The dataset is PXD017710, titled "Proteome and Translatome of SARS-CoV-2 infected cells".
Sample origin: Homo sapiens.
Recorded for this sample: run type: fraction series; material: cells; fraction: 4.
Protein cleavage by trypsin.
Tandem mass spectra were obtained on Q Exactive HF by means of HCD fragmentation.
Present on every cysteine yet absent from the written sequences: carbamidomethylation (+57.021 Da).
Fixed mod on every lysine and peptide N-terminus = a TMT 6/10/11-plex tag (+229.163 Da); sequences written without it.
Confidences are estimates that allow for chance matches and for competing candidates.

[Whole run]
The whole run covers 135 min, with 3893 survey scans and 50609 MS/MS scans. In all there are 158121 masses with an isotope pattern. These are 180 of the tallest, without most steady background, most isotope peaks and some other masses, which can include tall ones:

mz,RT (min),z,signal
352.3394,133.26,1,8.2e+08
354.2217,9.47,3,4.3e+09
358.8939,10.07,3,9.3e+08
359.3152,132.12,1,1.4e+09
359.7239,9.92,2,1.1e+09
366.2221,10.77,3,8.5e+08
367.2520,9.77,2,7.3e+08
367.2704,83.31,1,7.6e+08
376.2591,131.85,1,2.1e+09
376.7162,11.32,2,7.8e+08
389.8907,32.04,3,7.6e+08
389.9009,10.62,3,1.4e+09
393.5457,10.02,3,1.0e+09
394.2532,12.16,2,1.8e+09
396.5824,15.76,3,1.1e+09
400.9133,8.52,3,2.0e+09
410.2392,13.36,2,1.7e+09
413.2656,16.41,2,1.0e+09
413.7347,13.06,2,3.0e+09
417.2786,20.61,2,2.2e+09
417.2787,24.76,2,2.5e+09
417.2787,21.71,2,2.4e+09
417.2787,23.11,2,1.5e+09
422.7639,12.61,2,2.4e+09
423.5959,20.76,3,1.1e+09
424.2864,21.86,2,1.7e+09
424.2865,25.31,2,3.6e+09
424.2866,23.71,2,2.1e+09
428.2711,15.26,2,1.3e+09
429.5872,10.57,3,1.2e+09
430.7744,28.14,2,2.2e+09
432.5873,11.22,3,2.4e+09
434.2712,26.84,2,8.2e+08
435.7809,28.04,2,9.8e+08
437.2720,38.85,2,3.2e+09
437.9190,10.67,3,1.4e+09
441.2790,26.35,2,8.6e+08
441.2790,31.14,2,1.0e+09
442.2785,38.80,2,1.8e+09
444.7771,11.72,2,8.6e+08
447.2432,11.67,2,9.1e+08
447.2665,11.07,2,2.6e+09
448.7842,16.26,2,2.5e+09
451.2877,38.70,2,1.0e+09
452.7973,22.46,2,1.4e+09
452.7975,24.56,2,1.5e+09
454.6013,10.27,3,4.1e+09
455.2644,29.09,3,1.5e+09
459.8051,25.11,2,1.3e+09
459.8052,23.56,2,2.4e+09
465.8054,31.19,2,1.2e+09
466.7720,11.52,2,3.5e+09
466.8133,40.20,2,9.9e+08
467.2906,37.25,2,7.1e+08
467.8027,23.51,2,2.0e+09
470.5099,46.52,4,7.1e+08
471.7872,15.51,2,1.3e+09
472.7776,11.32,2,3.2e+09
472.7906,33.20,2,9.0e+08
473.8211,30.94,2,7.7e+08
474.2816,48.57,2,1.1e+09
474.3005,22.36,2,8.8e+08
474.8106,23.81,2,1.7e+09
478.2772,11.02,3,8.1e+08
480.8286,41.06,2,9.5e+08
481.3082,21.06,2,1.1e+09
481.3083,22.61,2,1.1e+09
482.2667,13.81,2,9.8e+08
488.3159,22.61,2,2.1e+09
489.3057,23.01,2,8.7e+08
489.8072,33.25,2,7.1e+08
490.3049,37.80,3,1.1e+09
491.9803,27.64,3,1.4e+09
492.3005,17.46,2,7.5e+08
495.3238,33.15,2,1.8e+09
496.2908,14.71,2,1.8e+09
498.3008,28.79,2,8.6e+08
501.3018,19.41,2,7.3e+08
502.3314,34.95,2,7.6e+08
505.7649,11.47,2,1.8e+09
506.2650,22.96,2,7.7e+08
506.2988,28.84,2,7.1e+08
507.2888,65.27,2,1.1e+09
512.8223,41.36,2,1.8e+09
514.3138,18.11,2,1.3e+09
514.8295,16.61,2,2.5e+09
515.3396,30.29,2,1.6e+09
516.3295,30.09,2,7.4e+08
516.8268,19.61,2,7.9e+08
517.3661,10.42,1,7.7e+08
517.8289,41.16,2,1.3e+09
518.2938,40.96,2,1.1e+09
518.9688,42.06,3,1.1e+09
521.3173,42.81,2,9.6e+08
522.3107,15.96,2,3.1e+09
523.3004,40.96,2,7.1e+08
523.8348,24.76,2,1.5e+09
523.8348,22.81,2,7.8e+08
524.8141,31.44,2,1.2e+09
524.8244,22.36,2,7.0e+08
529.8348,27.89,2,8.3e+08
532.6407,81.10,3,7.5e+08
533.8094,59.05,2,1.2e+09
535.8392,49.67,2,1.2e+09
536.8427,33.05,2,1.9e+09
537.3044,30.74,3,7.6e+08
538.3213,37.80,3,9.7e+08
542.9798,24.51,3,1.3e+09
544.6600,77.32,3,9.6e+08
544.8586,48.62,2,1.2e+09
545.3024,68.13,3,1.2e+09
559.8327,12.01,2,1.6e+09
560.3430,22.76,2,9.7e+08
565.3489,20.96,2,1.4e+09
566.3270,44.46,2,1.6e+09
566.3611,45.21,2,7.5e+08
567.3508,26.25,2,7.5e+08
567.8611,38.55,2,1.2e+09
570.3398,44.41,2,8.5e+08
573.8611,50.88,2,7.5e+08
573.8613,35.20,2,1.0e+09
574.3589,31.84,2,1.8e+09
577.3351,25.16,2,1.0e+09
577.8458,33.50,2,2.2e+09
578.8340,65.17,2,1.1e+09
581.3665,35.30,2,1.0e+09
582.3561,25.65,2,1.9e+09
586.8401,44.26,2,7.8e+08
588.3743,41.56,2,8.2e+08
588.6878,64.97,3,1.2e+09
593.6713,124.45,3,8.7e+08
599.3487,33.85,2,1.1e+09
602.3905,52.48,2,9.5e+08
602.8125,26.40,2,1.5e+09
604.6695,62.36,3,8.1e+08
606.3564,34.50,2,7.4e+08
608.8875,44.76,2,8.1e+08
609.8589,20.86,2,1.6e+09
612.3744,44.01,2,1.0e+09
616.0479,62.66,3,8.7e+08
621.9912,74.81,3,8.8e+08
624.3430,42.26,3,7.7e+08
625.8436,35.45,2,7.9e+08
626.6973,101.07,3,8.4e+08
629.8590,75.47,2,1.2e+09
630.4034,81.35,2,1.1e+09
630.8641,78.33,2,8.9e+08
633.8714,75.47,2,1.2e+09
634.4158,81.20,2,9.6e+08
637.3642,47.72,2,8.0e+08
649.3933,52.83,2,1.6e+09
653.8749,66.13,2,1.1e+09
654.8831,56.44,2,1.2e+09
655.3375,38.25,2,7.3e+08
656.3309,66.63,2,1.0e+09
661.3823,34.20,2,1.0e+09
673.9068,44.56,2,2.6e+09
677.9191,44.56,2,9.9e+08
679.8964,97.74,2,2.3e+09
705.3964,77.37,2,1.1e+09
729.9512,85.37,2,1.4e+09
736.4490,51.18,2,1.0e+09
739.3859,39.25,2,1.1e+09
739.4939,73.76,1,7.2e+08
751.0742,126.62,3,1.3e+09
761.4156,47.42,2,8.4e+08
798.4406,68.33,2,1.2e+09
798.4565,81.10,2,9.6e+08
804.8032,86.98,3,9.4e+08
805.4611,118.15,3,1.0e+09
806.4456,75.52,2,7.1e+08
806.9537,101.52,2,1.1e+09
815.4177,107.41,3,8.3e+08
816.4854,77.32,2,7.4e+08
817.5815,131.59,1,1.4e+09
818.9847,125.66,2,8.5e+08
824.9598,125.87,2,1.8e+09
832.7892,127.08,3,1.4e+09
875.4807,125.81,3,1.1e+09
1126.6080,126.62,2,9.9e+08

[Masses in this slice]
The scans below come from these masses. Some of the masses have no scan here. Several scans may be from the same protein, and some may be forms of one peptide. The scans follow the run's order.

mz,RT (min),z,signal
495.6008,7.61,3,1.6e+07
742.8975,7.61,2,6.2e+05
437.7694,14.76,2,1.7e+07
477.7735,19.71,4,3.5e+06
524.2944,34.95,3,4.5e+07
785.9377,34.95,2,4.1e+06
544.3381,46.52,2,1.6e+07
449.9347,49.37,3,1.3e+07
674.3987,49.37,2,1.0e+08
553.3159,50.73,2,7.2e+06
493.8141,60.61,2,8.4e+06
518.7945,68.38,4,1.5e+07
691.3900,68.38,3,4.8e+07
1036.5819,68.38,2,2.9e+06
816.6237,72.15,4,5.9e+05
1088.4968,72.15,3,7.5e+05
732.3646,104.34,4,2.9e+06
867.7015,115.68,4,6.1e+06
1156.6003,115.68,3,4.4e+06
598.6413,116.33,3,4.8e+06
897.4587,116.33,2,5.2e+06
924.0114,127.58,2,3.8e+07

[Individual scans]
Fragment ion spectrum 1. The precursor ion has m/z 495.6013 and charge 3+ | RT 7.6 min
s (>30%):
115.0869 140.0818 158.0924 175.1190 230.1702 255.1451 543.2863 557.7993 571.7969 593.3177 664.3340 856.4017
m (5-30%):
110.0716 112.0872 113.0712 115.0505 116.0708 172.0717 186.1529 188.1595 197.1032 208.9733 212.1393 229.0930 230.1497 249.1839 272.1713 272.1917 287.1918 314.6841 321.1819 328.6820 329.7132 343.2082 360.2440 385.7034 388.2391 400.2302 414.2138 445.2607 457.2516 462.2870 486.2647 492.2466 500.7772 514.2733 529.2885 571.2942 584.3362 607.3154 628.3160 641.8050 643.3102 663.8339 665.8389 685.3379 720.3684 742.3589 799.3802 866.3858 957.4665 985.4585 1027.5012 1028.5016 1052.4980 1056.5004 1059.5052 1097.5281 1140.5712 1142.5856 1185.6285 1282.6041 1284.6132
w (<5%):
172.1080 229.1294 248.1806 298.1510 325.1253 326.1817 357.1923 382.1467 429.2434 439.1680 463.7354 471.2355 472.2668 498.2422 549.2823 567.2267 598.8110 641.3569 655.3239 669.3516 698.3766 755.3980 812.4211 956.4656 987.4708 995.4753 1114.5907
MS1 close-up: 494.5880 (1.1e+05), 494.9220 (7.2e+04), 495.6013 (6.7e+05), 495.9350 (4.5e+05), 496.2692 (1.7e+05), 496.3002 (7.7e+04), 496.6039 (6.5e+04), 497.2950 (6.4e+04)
Interpreted peaks: y1 +R = 175.12, y2 +P = 272.17, y3 +A = 343.21, y3++ = 172.11, y4 +G = 400.23, y5 +G = 457.25, y5++ = 229.13, y6 +G = 514.27, y7 +G = 571.29, y8 +G = 628.32, y9 +G = 685.34, y10 +G = 742.36, y11 +G = 799.38, y12 +G = 856.40, y14++ +GR(me2) = 549.28, b1 +G = 287.19, b2 +T = 388.24, b3 +G = 445.26, b8++ = 429.24, b10++ +GG = 486.26, b12++ +GG = 543.29, b13 +G = 1142.59, b13++ = 571.80, b14++ +A = 607.32, y1-NH3 = 158.09, y2-NH3 = 255.15, y3-NH3 = 326.18, a2 = 360.24, a13 = 1114.59, int(GG) = 115.05, int(GGG) = 172.07, int(GGGG) = 229.09, immonium R-NH3 = 112.09, tag ion = 230.17
Call: GTGR(me2)GGGGGGGGGAPR, probability 0.90

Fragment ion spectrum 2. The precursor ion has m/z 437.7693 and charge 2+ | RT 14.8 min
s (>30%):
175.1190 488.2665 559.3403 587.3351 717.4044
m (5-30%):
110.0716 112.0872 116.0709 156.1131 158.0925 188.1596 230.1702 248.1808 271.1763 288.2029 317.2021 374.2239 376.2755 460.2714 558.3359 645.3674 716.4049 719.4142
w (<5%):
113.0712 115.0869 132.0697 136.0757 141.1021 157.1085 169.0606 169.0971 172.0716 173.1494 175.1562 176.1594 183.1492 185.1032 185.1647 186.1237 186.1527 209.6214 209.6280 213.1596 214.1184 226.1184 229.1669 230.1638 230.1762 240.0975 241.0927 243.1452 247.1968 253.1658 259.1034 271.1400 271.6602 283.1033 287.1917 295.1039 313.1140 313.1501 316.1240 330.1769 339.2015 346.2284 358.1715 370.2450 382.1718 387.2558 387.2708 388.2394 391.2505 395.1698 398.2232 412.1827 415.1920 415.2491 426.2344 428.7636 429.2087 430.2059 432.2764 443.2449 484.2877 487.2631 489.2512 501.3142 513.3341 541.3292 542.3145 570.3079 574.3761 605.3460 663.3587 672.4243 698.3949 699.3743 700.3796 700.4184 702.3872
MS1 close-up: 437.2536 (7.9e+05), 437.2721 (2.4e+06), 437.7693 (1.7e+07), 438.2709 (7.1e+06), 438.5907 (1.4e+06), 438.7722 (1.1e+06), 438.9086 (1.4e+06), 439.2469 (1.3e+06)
Interpreted peaks: y1 +R = 175.12, y2 +I = 288.20, y3 +V = 387.27, y5 +GG = 501.31, y6 +G = 558.34, b1 +S = 317.20, b2 +G = 374.22, b4 +GG = 488.27, b5 +V = 587.34, b6 +I = 700.42, y1-H2O = 157.11, y1-NH3 = 158.09, y2-NH3 = 271.18, y3-NH3 = 370.25, y5-NH3 = 484.29, a2 = 346.23, a4 = 460.27, a5 = 559.34, a6 = 672.42, precursor-H2O++ = 428.76, int(GGG) = 172.07, int(VI-CO) = 185.16, int(VI) = 213.16, int(GGV) = 214.12, int(GGGV) = 271.14, immonium R-NH3 = 112.09, tag ion = 230.17
Call: SGGGVIR, probability 0.90

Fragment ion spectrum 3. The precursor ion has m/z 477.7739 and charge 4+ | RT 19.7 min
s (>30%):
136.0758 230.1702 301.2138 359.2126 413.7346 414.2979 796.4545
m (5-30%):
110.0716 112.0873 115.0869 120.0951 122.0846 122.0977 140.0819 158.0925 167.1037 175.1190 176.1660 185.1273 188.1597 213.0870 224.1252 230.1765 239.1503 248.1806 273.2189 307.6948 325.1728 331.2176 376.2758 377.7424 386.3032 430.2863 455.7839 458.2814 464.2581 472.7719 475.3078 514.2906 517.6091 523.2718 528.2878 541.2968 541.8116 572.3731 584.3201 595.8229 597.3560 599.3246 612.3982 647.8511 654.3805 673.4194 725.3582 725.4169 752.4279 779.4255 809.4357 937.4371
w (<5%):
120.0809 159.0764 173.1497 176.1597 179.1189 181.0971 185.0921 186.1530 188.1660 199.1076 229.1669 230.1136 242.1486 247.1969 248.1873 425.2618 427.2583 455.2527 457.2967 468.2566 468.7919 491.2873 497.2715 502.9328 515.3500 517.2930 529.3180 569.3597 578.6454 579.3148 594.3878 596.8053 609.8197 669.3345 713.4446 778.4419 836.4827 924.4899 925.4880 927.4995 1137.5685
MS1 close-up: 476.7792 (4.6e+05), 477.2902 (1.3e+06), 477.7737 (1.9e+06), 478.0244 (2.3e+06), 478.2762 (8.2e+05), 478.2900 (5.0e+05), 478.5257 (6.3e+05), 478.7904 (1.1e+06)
Interpreted peaks: y1 +K = 376.28, y5++ = 427.26, y6++ +Q = 491.29, y7++ +T = 541.81, y8++ +D = 599.32, y9++ +P = 647.85, y11+++ +VR = 517.29, b1 +E = 359.21, b2 +V = 458.28, b3++ +R = 307.69, b5++ +PD = 413.73, b6++ +T = 464.26, b7++ +Q = 528.29, b8++ +Y = 609.82, y2-NH3 = 515.35, y3-NH3 = 572.37, y4-NH3 = 673.42, y5-NH3 = 836.48, b3-NH3 = 597.36, b5-NH3 = 809.44, b6-H2O++ = 455.25, a1 = 331.22, a2 = 430.29, int(VRPD) = 468.26, immonium R-NH3 = 112.09, immonium Y = 136.08, tag ion = 230.17
Call: EVRPDTQYTGRK, probability 0.99

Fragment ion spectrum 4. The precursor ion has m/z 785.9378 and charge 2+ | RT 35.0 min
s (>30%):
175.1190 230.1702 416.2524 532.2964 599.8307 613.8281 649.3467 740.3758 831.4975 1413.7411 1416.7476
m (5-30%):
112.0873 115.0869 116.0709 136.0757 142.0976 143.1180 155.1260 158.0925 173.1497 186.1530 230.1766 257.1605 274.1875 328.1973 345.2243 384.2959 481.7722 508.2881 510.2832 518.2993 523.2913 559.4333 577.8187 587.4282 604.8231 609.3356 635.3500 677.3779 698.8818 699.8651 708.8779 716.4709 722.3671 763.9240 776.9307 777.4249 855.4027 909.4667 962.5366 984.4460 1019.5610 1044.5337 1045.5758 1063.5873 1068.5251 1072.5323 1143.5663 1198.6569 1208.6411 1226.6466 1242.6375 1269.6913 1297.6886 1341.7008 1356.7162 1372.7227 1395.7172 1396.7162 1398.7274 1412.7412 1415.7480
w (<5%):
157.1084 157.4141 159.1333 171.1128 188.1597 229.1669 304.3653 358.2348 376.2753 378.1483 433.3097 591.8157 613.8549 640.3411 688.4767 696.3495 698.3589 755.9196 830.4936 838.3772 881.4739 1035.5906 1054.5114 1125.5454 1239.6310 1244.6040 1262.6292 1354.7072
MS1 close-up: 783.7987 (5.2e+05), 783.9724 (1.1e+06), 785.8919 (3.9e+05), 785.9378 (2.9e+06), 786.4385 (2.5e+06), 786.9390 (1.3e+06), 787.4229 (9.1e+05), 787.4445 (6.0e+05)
Interpreted peaks: y1 +R = 175.12, y2 +V = 274.19, y3 +A = 345.22, y4 +Y = 508.29, y5 +T = 609.34, y6 +M = 740.38, y7 +D = 855.40, y8 +E = 984.45, b1 +K = 587.43, b2 +E = 716.47, b3 +D = 831.50, b4 +M = 962.54, b4++ = 481.77, b5 +T = 1063.59, b5++ = 532.30, b6 +Y = 1226.65, b6++ = 613.83, b7 +A = 1297.69, b7++ = 649.35, b8++ +V = 698.88, y1-H2O = 157.11, y1-NH3 = 158.09, y2-NH3 = 257.16, y3-NH3 = 328.20, y6-H2O = 722.37, y7-NH3 = 838.38, b5-H2O = 1045.58, b5-H2O++ = 523.29, b6-H2O = 1208.64, b6-H2O++ = 604.82, b7-H2O++ = 640.34, a1 = 559.43, a2 = 688.48, a5 = 1035.59, a6 = 1198.66, a7 = 1269.69, precursor-H2O++ = 776.93, precursor-NH3++ = 777.42, int(AV-CO) = 143.12, int(AV) = 171.11, immonium R-NH3 = 112.09, immonium Y = 136.08, tag ion = 230.17
Call: KEDMTYAVR, probability 0.99

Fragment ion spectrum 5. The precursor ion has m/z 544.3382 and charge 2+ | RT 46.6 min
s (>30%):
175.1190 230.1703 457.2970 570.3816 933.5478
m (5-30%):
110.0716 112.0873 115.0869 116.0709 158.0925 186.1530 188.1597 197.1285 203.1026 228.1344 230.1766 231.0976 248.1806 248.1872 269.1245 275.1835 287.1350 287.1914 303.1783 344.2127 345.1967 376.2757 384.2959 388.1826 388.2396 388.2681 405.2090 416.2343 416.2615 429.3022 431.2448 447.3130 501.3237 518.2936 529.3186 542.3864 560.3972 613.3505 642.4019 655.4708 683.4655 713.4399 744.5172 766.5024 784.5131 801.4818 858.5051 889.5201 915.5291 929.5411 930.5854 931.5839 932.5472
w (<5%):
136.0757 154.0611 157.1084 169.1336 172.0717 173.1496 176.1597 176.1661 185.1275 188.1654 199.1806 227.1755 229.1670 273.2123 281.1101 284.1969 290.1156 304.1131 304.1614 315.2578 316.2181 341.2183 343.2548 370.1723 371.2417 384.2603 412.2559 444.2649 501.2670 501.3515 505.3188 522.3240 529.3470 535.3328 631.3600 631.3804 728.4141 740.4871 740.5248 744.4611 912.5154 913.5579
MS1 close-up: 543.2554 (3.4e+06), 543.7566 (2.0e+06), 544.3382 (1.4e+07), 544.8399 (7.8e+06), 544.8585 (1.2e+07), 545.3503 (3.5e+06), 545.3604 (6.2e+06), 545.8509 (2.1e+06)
Interpreted peaks: y1 +R = 175.12, y2 +E = 304.16, y3 +T = 405.21, y4 +I = 518.29, y5 +L = 631.38, y6 +I = 744.46, y7 +G = 801.48, b1 +G = 287.19, b2 +G = 344.21, b3 +I = 457.30, b4 +L = 570.38, b5 +I = 683.47, b6 +T = 784.51, b7 +E = 913.56, y1-H2O = 157.11, y1-NH3 = 158.09, y2-NH3 = 287.14, y3-NH3 = 388.18, y4-NH3 = 501.27, b6-H2O = 766.50, a2 = 316.22, a3 = 429.30, a4 = 542.39, a5 = 655.47, precursor-H2O++ = 535.33, int(GIL) = 284.20, immonium R-NH3 = 112.09, tag ion = 230.17
Call: GGILITER, probability 0.99

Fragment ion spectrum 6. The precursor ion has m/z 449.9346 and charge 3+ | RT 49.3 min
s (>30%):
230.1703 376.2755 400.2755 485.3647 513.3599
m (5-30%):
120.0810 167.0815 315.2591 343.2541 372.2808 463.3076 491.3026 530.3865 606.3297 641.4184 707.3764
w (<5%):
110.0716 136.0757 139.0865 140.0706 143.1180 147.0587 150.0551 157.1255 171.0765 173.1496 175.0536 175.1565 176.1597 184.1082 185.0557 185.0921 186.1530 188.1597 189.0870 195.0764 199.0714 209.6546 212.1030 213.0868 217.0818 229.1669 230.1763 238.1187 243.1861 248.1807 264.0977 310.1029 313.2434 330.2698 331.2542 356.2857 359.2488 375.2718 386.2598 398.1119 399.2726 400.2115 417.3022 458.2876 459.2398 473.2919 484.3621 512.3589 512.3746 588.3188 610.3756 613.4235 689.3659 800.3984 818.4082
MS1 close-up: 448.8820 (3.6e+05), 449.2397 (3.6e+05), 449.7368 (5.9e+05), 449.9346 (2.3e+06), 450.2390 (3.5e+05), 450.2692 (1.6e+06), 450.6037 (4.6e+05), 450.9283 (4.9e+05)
Interpreted peaks: y1 +K = 376.28, y2 +D = 491.30, y3 +D = 606.33, y4 +T = 707.38, b1 +L = 343.25, b2 +G = 400.28, b3 +I = 513.36, b4 +Q = 641.42, y1-NH3 = 359.25, y2-H2O = 473.29, y3-H2O = 588.32, y4-H2O = 689.37, y5-NH3 = 818.41, a1 = 315.26, a2 = 372.28, a3 = 485.36, a4 = 613.42, int(TD-CO) = 189.09, int(TD-H2O) = 199.07, int(TD) = 217.08, tag ion = 230.17
Call: LGIQTDDK, probability 0.99

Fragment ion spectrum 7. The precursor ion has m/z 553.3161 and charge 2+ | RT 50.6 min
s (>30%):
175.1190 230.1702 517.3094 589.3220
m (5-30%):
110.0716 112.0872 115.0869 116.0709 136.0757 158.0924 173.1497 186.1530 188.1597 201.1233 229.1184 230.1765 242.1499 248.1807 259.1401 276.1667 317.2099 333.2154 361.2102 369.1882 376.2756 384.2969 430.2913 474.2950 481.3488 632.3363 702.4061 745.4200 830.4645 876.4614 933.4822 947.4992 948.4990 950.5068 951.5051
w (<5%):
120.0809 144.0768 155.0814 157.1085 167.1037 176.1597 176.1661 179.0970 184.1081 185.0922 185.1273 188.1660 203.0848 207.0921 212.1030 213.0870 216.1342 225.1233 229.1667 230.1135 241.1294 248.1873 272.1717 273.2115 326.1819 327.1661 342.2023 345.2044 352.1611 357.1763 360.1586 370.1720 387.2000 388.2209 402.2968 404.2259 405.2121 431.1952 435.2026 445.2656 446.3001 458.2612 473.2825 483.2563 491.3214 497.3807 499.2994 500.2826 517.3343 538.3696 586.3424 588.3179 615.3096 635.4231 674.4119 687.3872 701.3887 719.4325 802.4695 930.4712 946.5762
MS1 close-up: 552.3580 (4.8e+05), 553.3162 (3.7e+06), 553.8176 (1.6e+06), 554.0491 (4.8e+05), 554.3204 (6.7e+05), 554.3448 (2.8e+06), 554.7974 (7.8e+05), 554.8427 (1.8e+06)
Interpreted peaks: y1 +R = 175.12, y2 +T = 276.17, y3 +Q = 404.23, y4 +I = 517.31, y5 +D = 632.34, y6 +I = 745.42, b1 +M = 361.21, b2 +I = 474.30, b3 +D = 589.32, b4 +I = 702.41, b5 +Q = 830.46, y1-H2O = 157.11, y1-NH3 = 158.09, y2-NH3 = 259.14, y3-NH3 = 387.20, y4-H2O = 499.30, y4-NH3 = 500.28, y5-NH3 = 615.31, a1 = 333.22, a2 = 446.30, a4 = 674.41, a5 = 802.47, int(ID-CO) = 201.12, int(QT-H2O) = 212.10, int(ID) = 229.12, int(QT) = 230.11, int(IQ) = 242.15, int(IDI) = 342.20, int(DIQ) = 357.18, immonium R-NH3 = 112.09, tag ion = 230.17
Call: MIDIQTR, probability 0.99

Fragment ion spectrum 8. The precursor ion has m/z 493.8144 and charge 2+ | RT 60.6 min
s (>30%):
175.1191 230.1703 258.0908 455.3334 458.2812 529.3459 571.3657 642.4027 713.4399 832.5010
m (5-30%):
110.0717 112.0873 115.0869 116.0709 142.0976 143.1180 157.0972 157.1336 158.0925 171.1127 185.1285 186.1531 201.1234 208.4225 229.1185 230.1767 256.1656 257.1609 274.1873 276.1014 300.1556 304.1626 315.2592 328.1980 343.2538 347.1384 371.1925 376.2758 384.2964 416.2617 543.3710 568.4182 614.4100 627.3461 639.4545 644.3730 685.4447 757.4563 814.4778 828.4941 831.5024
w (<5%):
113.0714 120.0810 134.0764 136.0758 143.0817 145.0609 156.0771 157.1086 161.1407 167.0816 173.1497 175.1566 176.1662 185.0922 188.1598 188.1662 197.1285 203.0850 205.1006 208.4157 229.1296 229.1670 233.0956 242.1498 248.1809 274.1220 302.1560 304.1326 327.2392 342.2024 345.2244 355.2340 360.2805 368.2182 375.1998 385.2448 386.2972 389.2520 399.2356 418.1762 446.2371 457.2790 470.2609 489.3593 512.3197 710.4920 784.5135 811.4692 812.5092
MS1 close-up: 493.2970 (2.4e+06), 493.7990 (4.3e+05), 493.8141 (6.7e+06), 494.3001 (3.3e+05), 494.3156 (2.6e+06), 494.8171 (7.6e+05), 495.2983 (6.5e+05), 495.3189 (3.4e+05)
Interpreted peaks: y1 +R = 175.12, y2 +V = 274.19, y3 +A = 345.22, y4 +A = 416.26, y5 +I = 529.35, y6 +D = 644.37, b1 +L = 343.25, b2 +D = 458.28, b3 +I = 571.37, b4 +A = 642.40, b5 +A = 713.44, b6 +V = 812.51, y1-H2O = 157.11, y1-NH3 = 158.09, y2-NH3 = 257.16, y3-NH3 = 328.20, y4-NH3 = 399.24, y5-NH3 = 512.32, y6-NH3 = 627.35, a1 = 315.26, a3 = 543.37, a4 = 614.41, a5 = 685.44, a6 = 784.51, int(AA-CO) = 115.09, int(AA) = 143.08, int(AV-CO) = 143.12, int(IA-CO) = 157.13, int(AV) = 171.11, int(IA) = 185.13, int(DI-CO) = 201.12, int(DI) = 229.12, int(AAV) = 242.15, int(IAA) = 256.17, int(DIA) = 300.16, int(IAAV) = 355.23, int(DIAA) = 371.19, immonium R-NH3 = 112.09, tag ion = 230.17
Call: LDIAAVR, probability 0.99

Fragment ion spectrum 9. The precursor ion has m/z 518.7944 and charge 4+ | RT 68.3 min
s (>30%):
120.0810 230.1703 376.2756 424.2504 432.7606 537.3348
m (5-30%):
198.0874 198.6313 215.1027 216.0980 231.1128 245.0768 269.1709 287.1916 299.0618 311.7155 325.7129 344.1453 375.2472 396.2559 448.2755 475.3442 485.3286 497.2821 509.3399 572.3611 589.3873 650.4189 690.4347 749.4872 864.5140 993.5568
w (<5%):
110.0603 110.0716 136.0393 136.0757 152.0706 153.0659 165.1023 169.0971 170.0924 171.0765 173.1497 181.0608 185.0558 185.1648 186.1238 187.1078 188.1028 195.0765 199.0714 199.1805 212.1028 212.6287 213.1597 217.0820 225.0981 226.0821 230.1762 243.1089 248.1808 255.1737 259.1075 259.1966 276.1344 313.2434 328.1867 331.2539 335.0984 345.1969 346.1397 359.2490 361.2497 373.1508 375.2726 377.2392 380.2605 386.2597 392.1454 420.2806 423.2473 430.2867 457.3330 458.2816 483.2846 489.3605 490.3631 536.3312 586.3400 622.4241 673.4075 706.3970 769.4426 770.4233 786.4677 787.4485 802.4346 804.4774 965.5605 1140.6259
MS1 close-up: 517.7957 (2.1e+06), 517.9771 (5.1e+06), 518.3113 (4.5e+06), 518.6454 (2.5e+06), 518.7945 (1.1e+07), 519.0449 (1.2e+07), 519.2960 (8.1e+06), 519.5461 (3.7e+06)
Interpreted peaks: y1 +K = 376.28, y2 +V = 475.34, y3 +N = 589.39, y4 +T = 690.43, y5 +N = 804.48, b1 +G = 287.19, b2 +H = 424.25, b2++ = 212.63, b3 +I = 537.33, b3++ = 269.17, b4 +I = 650.42, b4++ = 325.71, b5 +V = 749.49, b5++ = 375.25, b6 +D = 864.51, b6++ = 432.76, b7 +E = 993.56, b7++ = 497.28, b8 +F = 1140.63, y1-NH3 = 359.25, y2-H2O = 457.33, y3-NH3 = 572.36, y4-NH3 = 673.41, y5-H2O = 786.47, y5-NH3 = 787.45, a1 = 259.20, a2 = 396.26, a3 = 509.34, a4 = 622.42, a7 = 965.56, int(IV-CO) = 185.16, int(VD-CO) = 187.11, int(NT-CO) = 188.10, int(NT-H2O) = 198.09, int(IV) = 213.16, int(VD) = 215.10, int(NT) = 216.10, int(DE-CO) = 217.08, int(QN) = 243.11, int(DE) = 245.08, int(FQ) = 276.13, int(IVD) = 328.19, int(VDE) = 344.15, int(DEF) = 392.15, immonium H = 110.07, immonium F = 120.08, tag ion = 230.17
Call: GHIIVDEFQNTNVK, probability 0.99

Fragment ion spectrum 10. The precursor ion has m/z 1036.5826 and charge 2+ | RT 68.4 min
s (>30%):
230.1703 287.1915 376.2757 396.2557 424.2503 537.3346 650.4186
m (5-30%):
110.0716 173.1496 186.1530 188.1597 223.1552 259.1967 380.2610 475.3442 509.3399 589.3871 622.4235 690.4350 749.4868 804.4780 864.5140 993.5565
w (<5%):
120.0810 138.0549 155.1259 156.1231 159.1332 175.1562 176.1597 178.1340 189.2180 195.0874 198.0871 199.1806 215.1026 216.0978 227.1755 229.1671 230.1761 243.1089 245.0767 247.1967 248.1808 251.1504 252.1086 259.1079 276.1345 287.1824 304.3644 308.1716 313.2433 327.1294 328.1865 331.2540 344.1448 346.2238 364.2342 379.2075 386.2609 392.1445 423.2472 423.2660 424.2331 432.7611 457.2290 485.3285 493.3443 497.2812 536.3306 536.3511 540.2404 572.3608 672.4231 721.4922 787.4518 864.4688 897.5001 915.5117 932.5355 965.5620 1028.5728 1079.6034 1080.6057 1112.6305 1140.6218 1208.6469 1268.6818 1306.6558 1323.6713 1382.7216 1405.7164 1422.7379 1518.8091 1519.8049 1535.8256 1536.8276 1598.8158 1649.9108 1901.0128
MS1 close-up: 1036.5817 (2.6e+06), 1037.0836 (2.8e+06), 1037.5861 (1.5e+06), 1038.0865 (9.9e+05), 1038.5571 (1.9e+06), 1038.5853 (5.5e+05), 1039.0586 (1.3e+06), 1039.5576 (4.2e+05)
The same neutral mass as scan 9, in a different charge state and at about the same time. The peaks in common include that scan's b7, b7++, b8, y1, y2, y3, y4 and y5.
Interpreted peaks: y1 +K = 376.28, y2 +V = 475.34, y3 +N = 589.39, y4 +T = 690.44, y5 +N = 804.48, y6 +Q = 932.54, y7 +F = 1079.60, y8 +E = 1208.65, y9 +D = 1323.67, y10 +V = 1422.74, y11 +I = 1535.83, b1 +G = 287.19, b2 +H = 424.25, b3 +I = 537.33, b4 +I = 650.42, b5 +V = 749.49, b6 +D = 864.51, b7 +E = 993.56, b7++ = 497.28, b8 +F = 1140.62, b9 +Q = 1268.68, b10 +N = 1382.72, y3-NH3 = 572.36, y4-H2O = 672.42, y5-NH3 = 787.45, y6-NH3 = 915.51, y9-NH3 = 1306.66, y10-NH3 = 1405.72, y11-NH3 = 1518.81, a1 = 259.20, a2 = 396.26, a3 = 509.34, a4 = 622.42, a5 = 721.49, a7 = 965.56, a8 = 1112.63, int(NT-H2O) = 198.09, int(II-CO) = 199.18, int(VD) = 215.10, int(NT) = 216.10, int(HI-CO) = 223.16, int(II) = 227.18, int(QN) = 243.11, int(DE) = 245.08, int(HI) = 251.15, int(FQ) = 276.13, int(IVD) = 328.19, int(VDE) = 344.14, int(HII) = 364.23, int(DEF) = 392.14, int(IVDE) = 457.23, immonium H = 110.07, immonium F = 120.08, tag ion = 230.17, y7 M+1 = 1080.61, y11-NH3 M+1 = 1519.80, y11 M+1 = 1536.83
Call: GHIIVDEFQNTNVK, probability 0.99

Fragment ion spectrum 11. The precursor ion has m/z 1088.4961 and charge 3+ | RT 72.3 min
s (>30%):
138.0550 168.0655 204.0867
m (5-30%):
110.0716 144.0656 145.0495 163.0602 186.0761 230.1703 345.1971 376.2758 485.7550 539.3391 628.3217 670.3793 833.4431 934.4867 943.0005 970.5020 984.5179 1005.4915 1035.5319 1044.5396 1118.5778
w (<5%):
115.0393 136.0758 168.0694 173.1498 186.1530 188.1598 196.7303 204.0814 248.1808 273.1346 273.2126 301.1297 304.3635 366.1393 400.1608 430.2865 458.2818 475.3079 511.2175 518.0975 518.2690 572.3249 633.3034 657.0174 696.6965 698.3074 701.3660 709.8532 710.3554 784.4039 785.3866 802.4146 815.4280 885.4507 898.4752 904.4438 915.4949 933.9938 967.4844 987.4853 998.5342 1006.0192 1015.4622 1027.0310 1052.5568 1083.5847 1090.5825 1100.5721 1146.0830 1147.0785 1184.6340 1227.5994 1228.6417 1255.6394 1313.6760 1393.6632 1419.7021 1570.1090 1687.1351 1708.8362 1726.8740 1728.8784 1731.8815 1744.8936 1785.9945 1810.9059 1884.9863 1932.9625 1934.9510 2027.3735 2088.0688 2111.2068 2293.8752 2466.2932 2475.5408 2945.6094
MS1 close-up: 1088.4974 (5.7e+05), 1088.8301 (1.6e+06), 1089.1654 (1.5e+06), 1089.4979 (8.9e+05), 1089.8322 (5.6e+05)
Interpreted peaks: y1 +K = 376.28, y2 +Y = 539.34, y3 +M = 670.38, y4 +Y = 833.44, y5 +H = 970.50, y5++ = 485.76, y6 +I = 1083.58, y7 +T = 1184.63, y8 +E = 1313.68, b1 +D = 345.20, b2 +L = 458.28, b3 +N = 572.32, b4 +E = 701.37, b5 +T = 802.41, b6 +I = 915.49, b7 +H = 1052.56, y4-H2O = 815.43, b5-H2O = 784.40, b5-NH3 = 785.39, b6-NH3 = 898.48, b7-NH3 = 1035.53, b7-NH3++ = 518.27, a2 = 430.29, ox HexNAc fragment = 138.06, ox HexNAc fragment = 144.07, ox HexNAc-2H2O = 168.07, ox HexNAc-H2O = 186.08, ox HexNAc = 204.09, ox HexHexNAc = 366.14, Y1+++ = 696.70, Y0++ = 943.00, Y1++ = 1044.54, Y2++ = 1146.08, Y0 = 1884.99, Y1 = 2088.07, int(HY-CO) = 273.13, int(HY) = 301.13, immonium H = 110.07, immonium Y = 136.08, tag ion = 230.17
Call: DLN(HexNAc2Hex6)ETIHYMYK, probability 0.90

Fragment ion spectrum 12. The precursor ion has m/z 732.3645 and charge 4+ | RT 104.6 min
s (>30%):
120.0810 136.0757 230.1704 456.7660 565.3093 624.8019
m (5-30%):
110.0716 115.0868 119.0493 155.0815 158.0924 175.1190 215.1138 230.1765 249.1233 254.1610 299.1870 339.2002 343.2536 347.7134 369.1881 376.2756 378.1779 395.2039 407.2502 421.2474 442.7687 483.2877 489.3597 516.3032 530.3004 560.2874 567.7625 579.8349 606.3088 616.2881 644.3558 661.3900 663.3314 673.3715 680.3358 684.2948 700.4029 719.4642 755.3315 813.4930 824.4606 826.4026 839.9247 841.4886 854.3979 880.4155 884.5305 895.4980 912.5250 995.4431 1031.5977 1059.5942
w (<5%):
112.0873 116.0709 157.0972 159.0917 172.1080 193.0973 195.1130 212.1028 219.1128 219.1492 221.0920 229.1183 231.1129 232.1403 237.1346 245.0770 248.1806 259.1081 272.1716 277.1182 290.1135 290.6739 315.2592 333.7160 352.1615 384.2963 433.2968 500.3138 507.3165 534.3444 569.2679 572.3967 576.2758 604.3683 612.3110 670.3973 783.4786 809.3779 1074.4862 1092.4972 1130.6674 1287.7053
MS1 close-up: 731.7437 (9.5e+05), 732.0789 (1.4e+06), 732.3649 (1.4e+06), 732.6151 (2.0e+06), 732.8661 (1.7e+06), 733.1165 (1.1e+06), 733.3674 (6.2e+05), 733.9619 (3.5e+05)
Interpreted peaks: y1 +R = 175.12, y2 +G = 232.14, y3 +Y = 395.20, y5 +AV = 565.31, y6 +D = 680.34, y7 +E = 809.38, y8 +A = 880.42, y9 +D = 995.44, y10++ +R = 576.28, y11++ +P = 624.80, b3 +RGG = 500.31, b4++ +P = 299.19, b5++ +P = 347.71, b6 +F = 841.49, b6++ = 421.25, b7 +A = 912.53, b7++ = 456.77, b8 +F = 1059.59, b8++ = 530.30, b9++ +V = 579.83, b10 +E = 1287.71, b10++ = 644.36, b13++ +FED = 839.92, y1-NH3 = 158.09, y2-NH3 = 215.11, y3-NH3 = 378.18, y10-NH3++ = 567.76, y11-NH3++ = 616.29, b3-NH3 = 483.29, b4-NH3++ = 290.67, b5-NH3++ = 339.20, b6-NH3 = 824.46, b7-NH3 = 895.50, a6 = 813.49, a7 = 884.53, a8 = 1031.60, int(GP) = 155.08, int(YG-CO) = 193.10, int(PP) = 195.11, int(GGP) = 212.10, int(FA) = 219.11, int(YG) = 221.09, int(VE) = 229.12, int(ED) = 245.08, int(EF-CO) = 249.12, int(PR) = 254.16, int(EF-H2O) = 259.11, int(EF) = 277.12, int(DPR) = 369.19, int(PPFAF) = 560.29, int(PRDAE) = 569.27, int(PRDAED) = 684.29, immonium R-NH3 = 112.09, immonium F = 120.08, immonium Y = 136.08, tag ion = 230.17
Call: RGGPPFAFVEFEDPRDAEDAVYGR, probability 0.99

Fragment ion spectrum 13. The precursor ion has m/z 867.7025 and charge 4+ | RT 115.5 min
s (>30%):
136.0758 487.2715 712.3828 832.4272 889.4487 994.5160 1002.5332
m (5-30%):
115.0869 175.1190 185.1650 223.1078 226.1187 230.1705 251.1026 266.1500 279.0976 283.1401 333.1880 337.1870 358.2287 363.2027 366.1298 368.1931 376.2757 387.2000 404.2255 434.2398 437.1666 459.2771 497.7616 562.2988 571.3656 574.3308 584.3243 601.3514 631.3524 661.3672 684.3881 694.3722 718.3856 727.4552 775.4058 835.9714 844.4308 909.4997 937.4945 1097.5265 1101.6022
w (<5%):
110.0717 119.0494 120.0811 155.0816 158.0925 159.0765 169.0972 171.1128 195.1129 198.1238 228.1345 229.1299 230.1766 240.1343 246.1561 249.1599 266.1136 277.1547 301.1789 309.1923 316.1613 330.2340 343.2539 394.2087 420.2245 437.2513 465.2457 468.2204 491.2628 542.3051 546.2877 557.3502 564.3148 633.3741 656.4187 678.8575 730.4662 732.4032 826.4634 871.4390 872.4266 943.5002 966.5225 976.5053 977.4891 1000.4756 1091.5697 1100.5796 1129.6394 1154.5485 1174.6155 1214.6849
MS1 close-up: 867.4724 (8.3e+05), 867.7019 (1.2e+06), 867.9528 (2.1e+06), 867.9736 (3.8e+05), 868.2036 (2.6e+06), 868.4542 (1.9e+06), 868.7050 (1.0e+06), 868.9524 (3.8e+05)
Interpreted peaks: y1 +R = 175.12, y2 +A = 246.16, y3 +S = 333.19, y4 +A = 404.23, y6 +GL = 574.33, y7 +G = 631.35, y8 +S = 718.39, y9 +G = 775.41, y10 +G = 832.43, y11 +G = 889.45, y12 +I = 1002.53, y13 +V = 1101.60, y14 +L = 1214.68, b1 +Q = 358.23, b2 +E = 487.27, b3 +P = 584.32, b4 +Q = 712.38, b6 +PQ = 937.49, b7 +G = 994.52, b8 +P = 1091.57, y1-NH3 = 158.09, y2-NH3 = 229.13, y3-NH3 = 316.16, y4-NH3 = 387.20, y11-H2O = 871.44, y11-NH3 = 872.43, b4-H2O = 694.37, b7-H2O = 976.51, b7-NH3 = 977.49, a1 = 330.23, a2 = 459.28, a4 = 684.39, a6 = 909.50, a7 = 966.52, int(GP) = 155.08, int(AS) = 159.08, int(PA) = 169.10, int(AV) = 171.11, int(PP) = 195.11, int(PQ-CO) = 198.12, int(SY-CO) = 223.11, int(PQ) = 226.12, int(GAV) = 228.13, int(PAA) = 240.13, int(YL-CO) = 249.16, int(SY) = 251.10, int(PPA) = 266.15, int(YL) = 277.15, int(YD) = 279.10, int(PQG) = 283.14, int(PPAA) = 337.19, int(PPPA) = 363.20, int(SYD) = 366.13, int(PAAGA) = 368.19, int(PPAAG) = 394.21, int(PPPAA) = 434.24, int(ASYD) = 437.17, int(PPAAGA) = 465.25, int(PPPAAG) = 491.26, immonium Y = 136.08, tag ion = 230.17
Call: QEPQPQGPPPAAGAVASYDYLVIGGGSGGLASAR, probability 0.99

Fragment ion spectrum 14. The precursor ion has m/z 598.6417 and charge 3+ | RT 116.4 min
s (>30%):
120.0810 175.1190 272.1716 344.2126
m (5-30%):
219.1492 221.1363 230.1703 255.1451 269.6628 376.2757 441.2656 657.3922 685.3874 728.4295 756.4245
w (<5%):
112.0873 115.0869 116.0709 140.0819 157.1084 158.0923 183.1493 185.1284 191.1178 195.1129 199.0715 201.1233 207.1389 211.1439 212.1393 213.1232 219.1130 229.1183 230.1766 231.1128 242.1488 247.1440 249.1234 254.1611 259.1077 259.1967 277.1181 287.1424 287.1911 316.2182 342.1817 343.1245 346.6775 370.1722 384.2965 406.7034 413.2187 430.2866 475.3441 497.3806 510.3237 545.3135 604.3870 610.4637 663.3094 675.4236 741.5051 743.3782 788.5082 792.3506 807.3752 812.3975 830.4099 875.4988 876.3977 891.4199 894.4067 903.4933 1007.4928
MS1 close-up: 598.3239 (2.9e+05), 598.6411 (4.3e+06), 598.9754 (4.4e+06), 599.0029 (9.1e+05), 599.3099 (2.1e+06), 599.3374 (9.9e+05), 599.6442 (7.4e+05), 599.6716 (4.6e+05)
Interpreted peaks: y1 +R = 175.12, y2 +P = 272.17, y5 +FED = 663.31, y6 +E = 792.35, y7 +V = 891.42, b1 +G = 287.19, b2 +G = 344.21, b3 +P = 441.27, b5 +PF = 685.39, b6 +A = 756.42, b7 +F = 903.49, y1-H2O = 157.11, y1-NH3 = 158.09, y2-H2O = 254.16, y2-NH3 = 255.15, y3-NH3 = 370.17, a1 = 259.20, a2 = 316.22, a5 = 657.39, a6 = 728.43, a7 = 875.50, int(FA-CO) = 191.12, int(PP) = 195.11, int(VE-CO) = 201.12, int(FA) = 219.11, int(FV-CO) = 219.15, int(VE) = 229.12, int(FV) = 247.14, int(EF-CO) = 249.12, int(EF-H2O) = 259.11, int(EF) = 277.12, int(PPF) = 342.18, int(PPFA) = 413.22, immonium R-NH3 = 112.09, immonium F = 120.08, tag ion = 230.17
Call: GGPPFAFVEFEDPR, probability 0.99
Probable co-eluting peptide: SLDM(ox)DSIIAEVK (3+, m/z 599.00): y1 = 376.28, b2 = 430.29, y2 = 475.34, b3 = 545.31, y3 = 604.39, y4 = 675.42, y5 = 788.51, b5 = 807.38, b6 = 894.41, b7 = 1007.49

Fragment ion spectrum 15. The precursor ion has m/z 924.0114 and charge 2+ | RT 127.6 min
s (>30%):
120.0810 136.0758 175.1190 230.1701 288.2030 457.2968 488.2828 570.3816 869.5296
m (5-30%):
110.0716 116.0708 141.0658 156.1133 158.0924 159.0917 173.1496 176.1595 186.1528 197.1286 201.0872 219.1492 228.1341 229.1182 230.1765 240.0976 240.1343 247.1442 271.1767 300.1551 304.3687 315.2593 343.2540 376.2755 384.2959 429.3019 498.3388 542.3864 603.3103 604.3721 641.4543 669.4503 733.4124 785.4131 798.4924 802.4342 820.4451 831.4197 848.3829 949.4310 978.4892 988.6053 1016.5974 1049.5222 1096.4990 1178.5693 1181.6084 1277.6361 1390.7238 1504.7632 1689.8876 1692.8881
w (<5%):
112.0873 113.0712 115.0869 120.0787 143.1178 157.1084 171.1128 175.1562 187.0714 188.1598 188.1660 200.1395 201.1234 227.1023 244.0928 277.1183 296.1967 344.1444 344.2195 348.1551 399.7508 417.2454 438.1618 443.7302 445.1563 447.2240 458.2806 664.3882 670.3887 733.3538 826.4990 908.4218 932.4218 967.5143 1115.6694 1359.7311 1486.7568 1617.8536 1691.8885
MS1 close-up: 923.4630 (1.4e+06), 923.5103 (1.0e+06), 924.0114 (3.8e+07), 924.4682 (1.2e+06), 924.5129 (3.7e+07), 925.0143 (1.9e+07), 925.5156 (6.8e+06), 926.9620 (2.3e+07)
Interpreted peaks: y1 +R = 175.12, y2 +L = 288.20, y3 +E = 417.25, y4 +A = 488.28, y5 +D = 603.31, y7 +VE = 831.42, y8 +F = 978.49, y9 +A = 1049.52, y10 +E = 1178.57, y11 +V = 1277.64, y12 +L = 1390.72, y13 +N = 1504.76, b1 +L = 343.25, b2 +N = 457.30, b3 +L = 570.38, b4 +V = 669.45, b5 +E = 798.49, b6 +A = 869.53, b7 +F = 1016.60, b8 +V = 1115.67, b10 +ED = 1359.73, y1-H2O = 157.11, y1-NH3 = 158.09, y2-NH3 = 271.18, y13-H2O = 1486.76, a1 = 315.26, a2 = 429.30, a3 = 542.39, a4 = 641.45, a7 = 988.61, int(DA) = 187.07, int(NL-CO) = 200.14, int(EA) = 201.09, int(VE-CO) = 201.12, int(FV-CO) = 219.15, int(NL) = 228.13, int(VE) = 229.12, int(FV) = 247.14, int(VEA) = 300.16, int(VED) = 344.14, int(EAF) = 348.16, int(EDAE) = 445.16, int(VEAF) = 447.22, immonium R-NH3 = 112.09, immonium F = 120.08, tag ion = 230.17
Call: LNLVEAFVEDAELR, probability 0.99

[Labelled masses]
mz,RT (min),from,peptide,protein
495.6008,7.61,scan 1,GTGR(me2)GGGGGGGGGAPR,SRSF1
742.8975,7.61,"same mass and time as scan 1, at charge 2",GTGR(me2)GGGGGGGGGAPR,SRSF1
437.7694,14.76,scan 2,SGGGVIR,SRSF1 (or a close relative)
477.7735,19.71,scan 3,EVRPDTQYTGRK,BUD23
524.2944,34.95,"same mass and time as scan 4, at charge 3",KEDMTYAVR,SRSF1
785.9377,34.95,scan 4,KEDMTYAVR,SRSF1
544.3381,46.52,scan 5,GGILITER,MSH2
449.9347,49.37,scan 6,LGIQTDDK,GSR
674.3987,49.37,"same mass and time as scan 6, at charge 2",LGIQTDDK,GSR
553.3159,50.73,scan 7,MIDIQTR,BUD23
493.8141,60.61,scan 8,LDIAAVR,MSH2
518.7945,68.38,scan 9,GHIIVDEFQNTNVK,GSR
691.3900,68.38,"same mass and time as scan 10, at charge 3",GHIIVDEFQNTNVK,GSR
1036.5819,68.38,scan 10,GHIIVDEFQNTNVK,GSR
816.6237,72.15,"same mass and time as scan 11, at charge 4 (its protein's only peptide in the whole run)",DLN(HexNAc2Hex6)ETIHYMYK,LGMN (rests on one peptide)
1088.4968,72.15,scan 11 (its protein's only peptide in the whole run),DLN(HexNAc2Hex6)ETIHYMYK,LGMN (rests on one peptide)
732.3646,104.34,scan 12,RGGPPFAFVEFEDPRDAEDAVYGR,SRSF1
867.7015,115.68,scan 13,QEPQPQGPPPAAGAVASYDYLVIGGGSGGLASAR,GSR
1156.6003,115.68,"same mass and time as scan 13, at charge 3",QEPQPQGPPPAAGAVASYDYLVIGGGSGGLASAR,GSR
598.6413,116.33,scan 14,GGPPFAFVEFEDPR,SRSF1
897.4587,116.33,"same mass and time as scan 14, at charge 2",GGPPFAFVEFEDPR,SRSF1
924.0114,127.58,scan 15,LNLVEAFVEDAELR,MSH2

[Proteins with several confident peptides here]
- Scans 1, 2, 4, 12 and 14: 5 peptides of Serine/arginine-rich splicing factor 1 (SRSF1, Q07955). These scans cover residues 2-8, 51-74, 94-109 and 165-173 of its 248 residues. 1 of the peptides could also come from a close relative.
- Scans 3 and 7: 2 peptides of 18S rRNA (guanine-N(7))-methyltransferase (BUD23, O43709). These scans cover residues 32-38 and 265-276 of its 281 residues.
- Scans 5, 8 and 15: 3 peptides of DNA mismatch repair protein Msh2 (MSH2, P43246). These scans cover residues 220-227, 302-308 and 360-373 of its 934 residues.
- Scans 6, 9, 10 and 13: 3 peptides of Glutathione reductase, mitochondrial (GSR, P00390). These scans cover residues 48-81 and 347-368 of its 522 residues.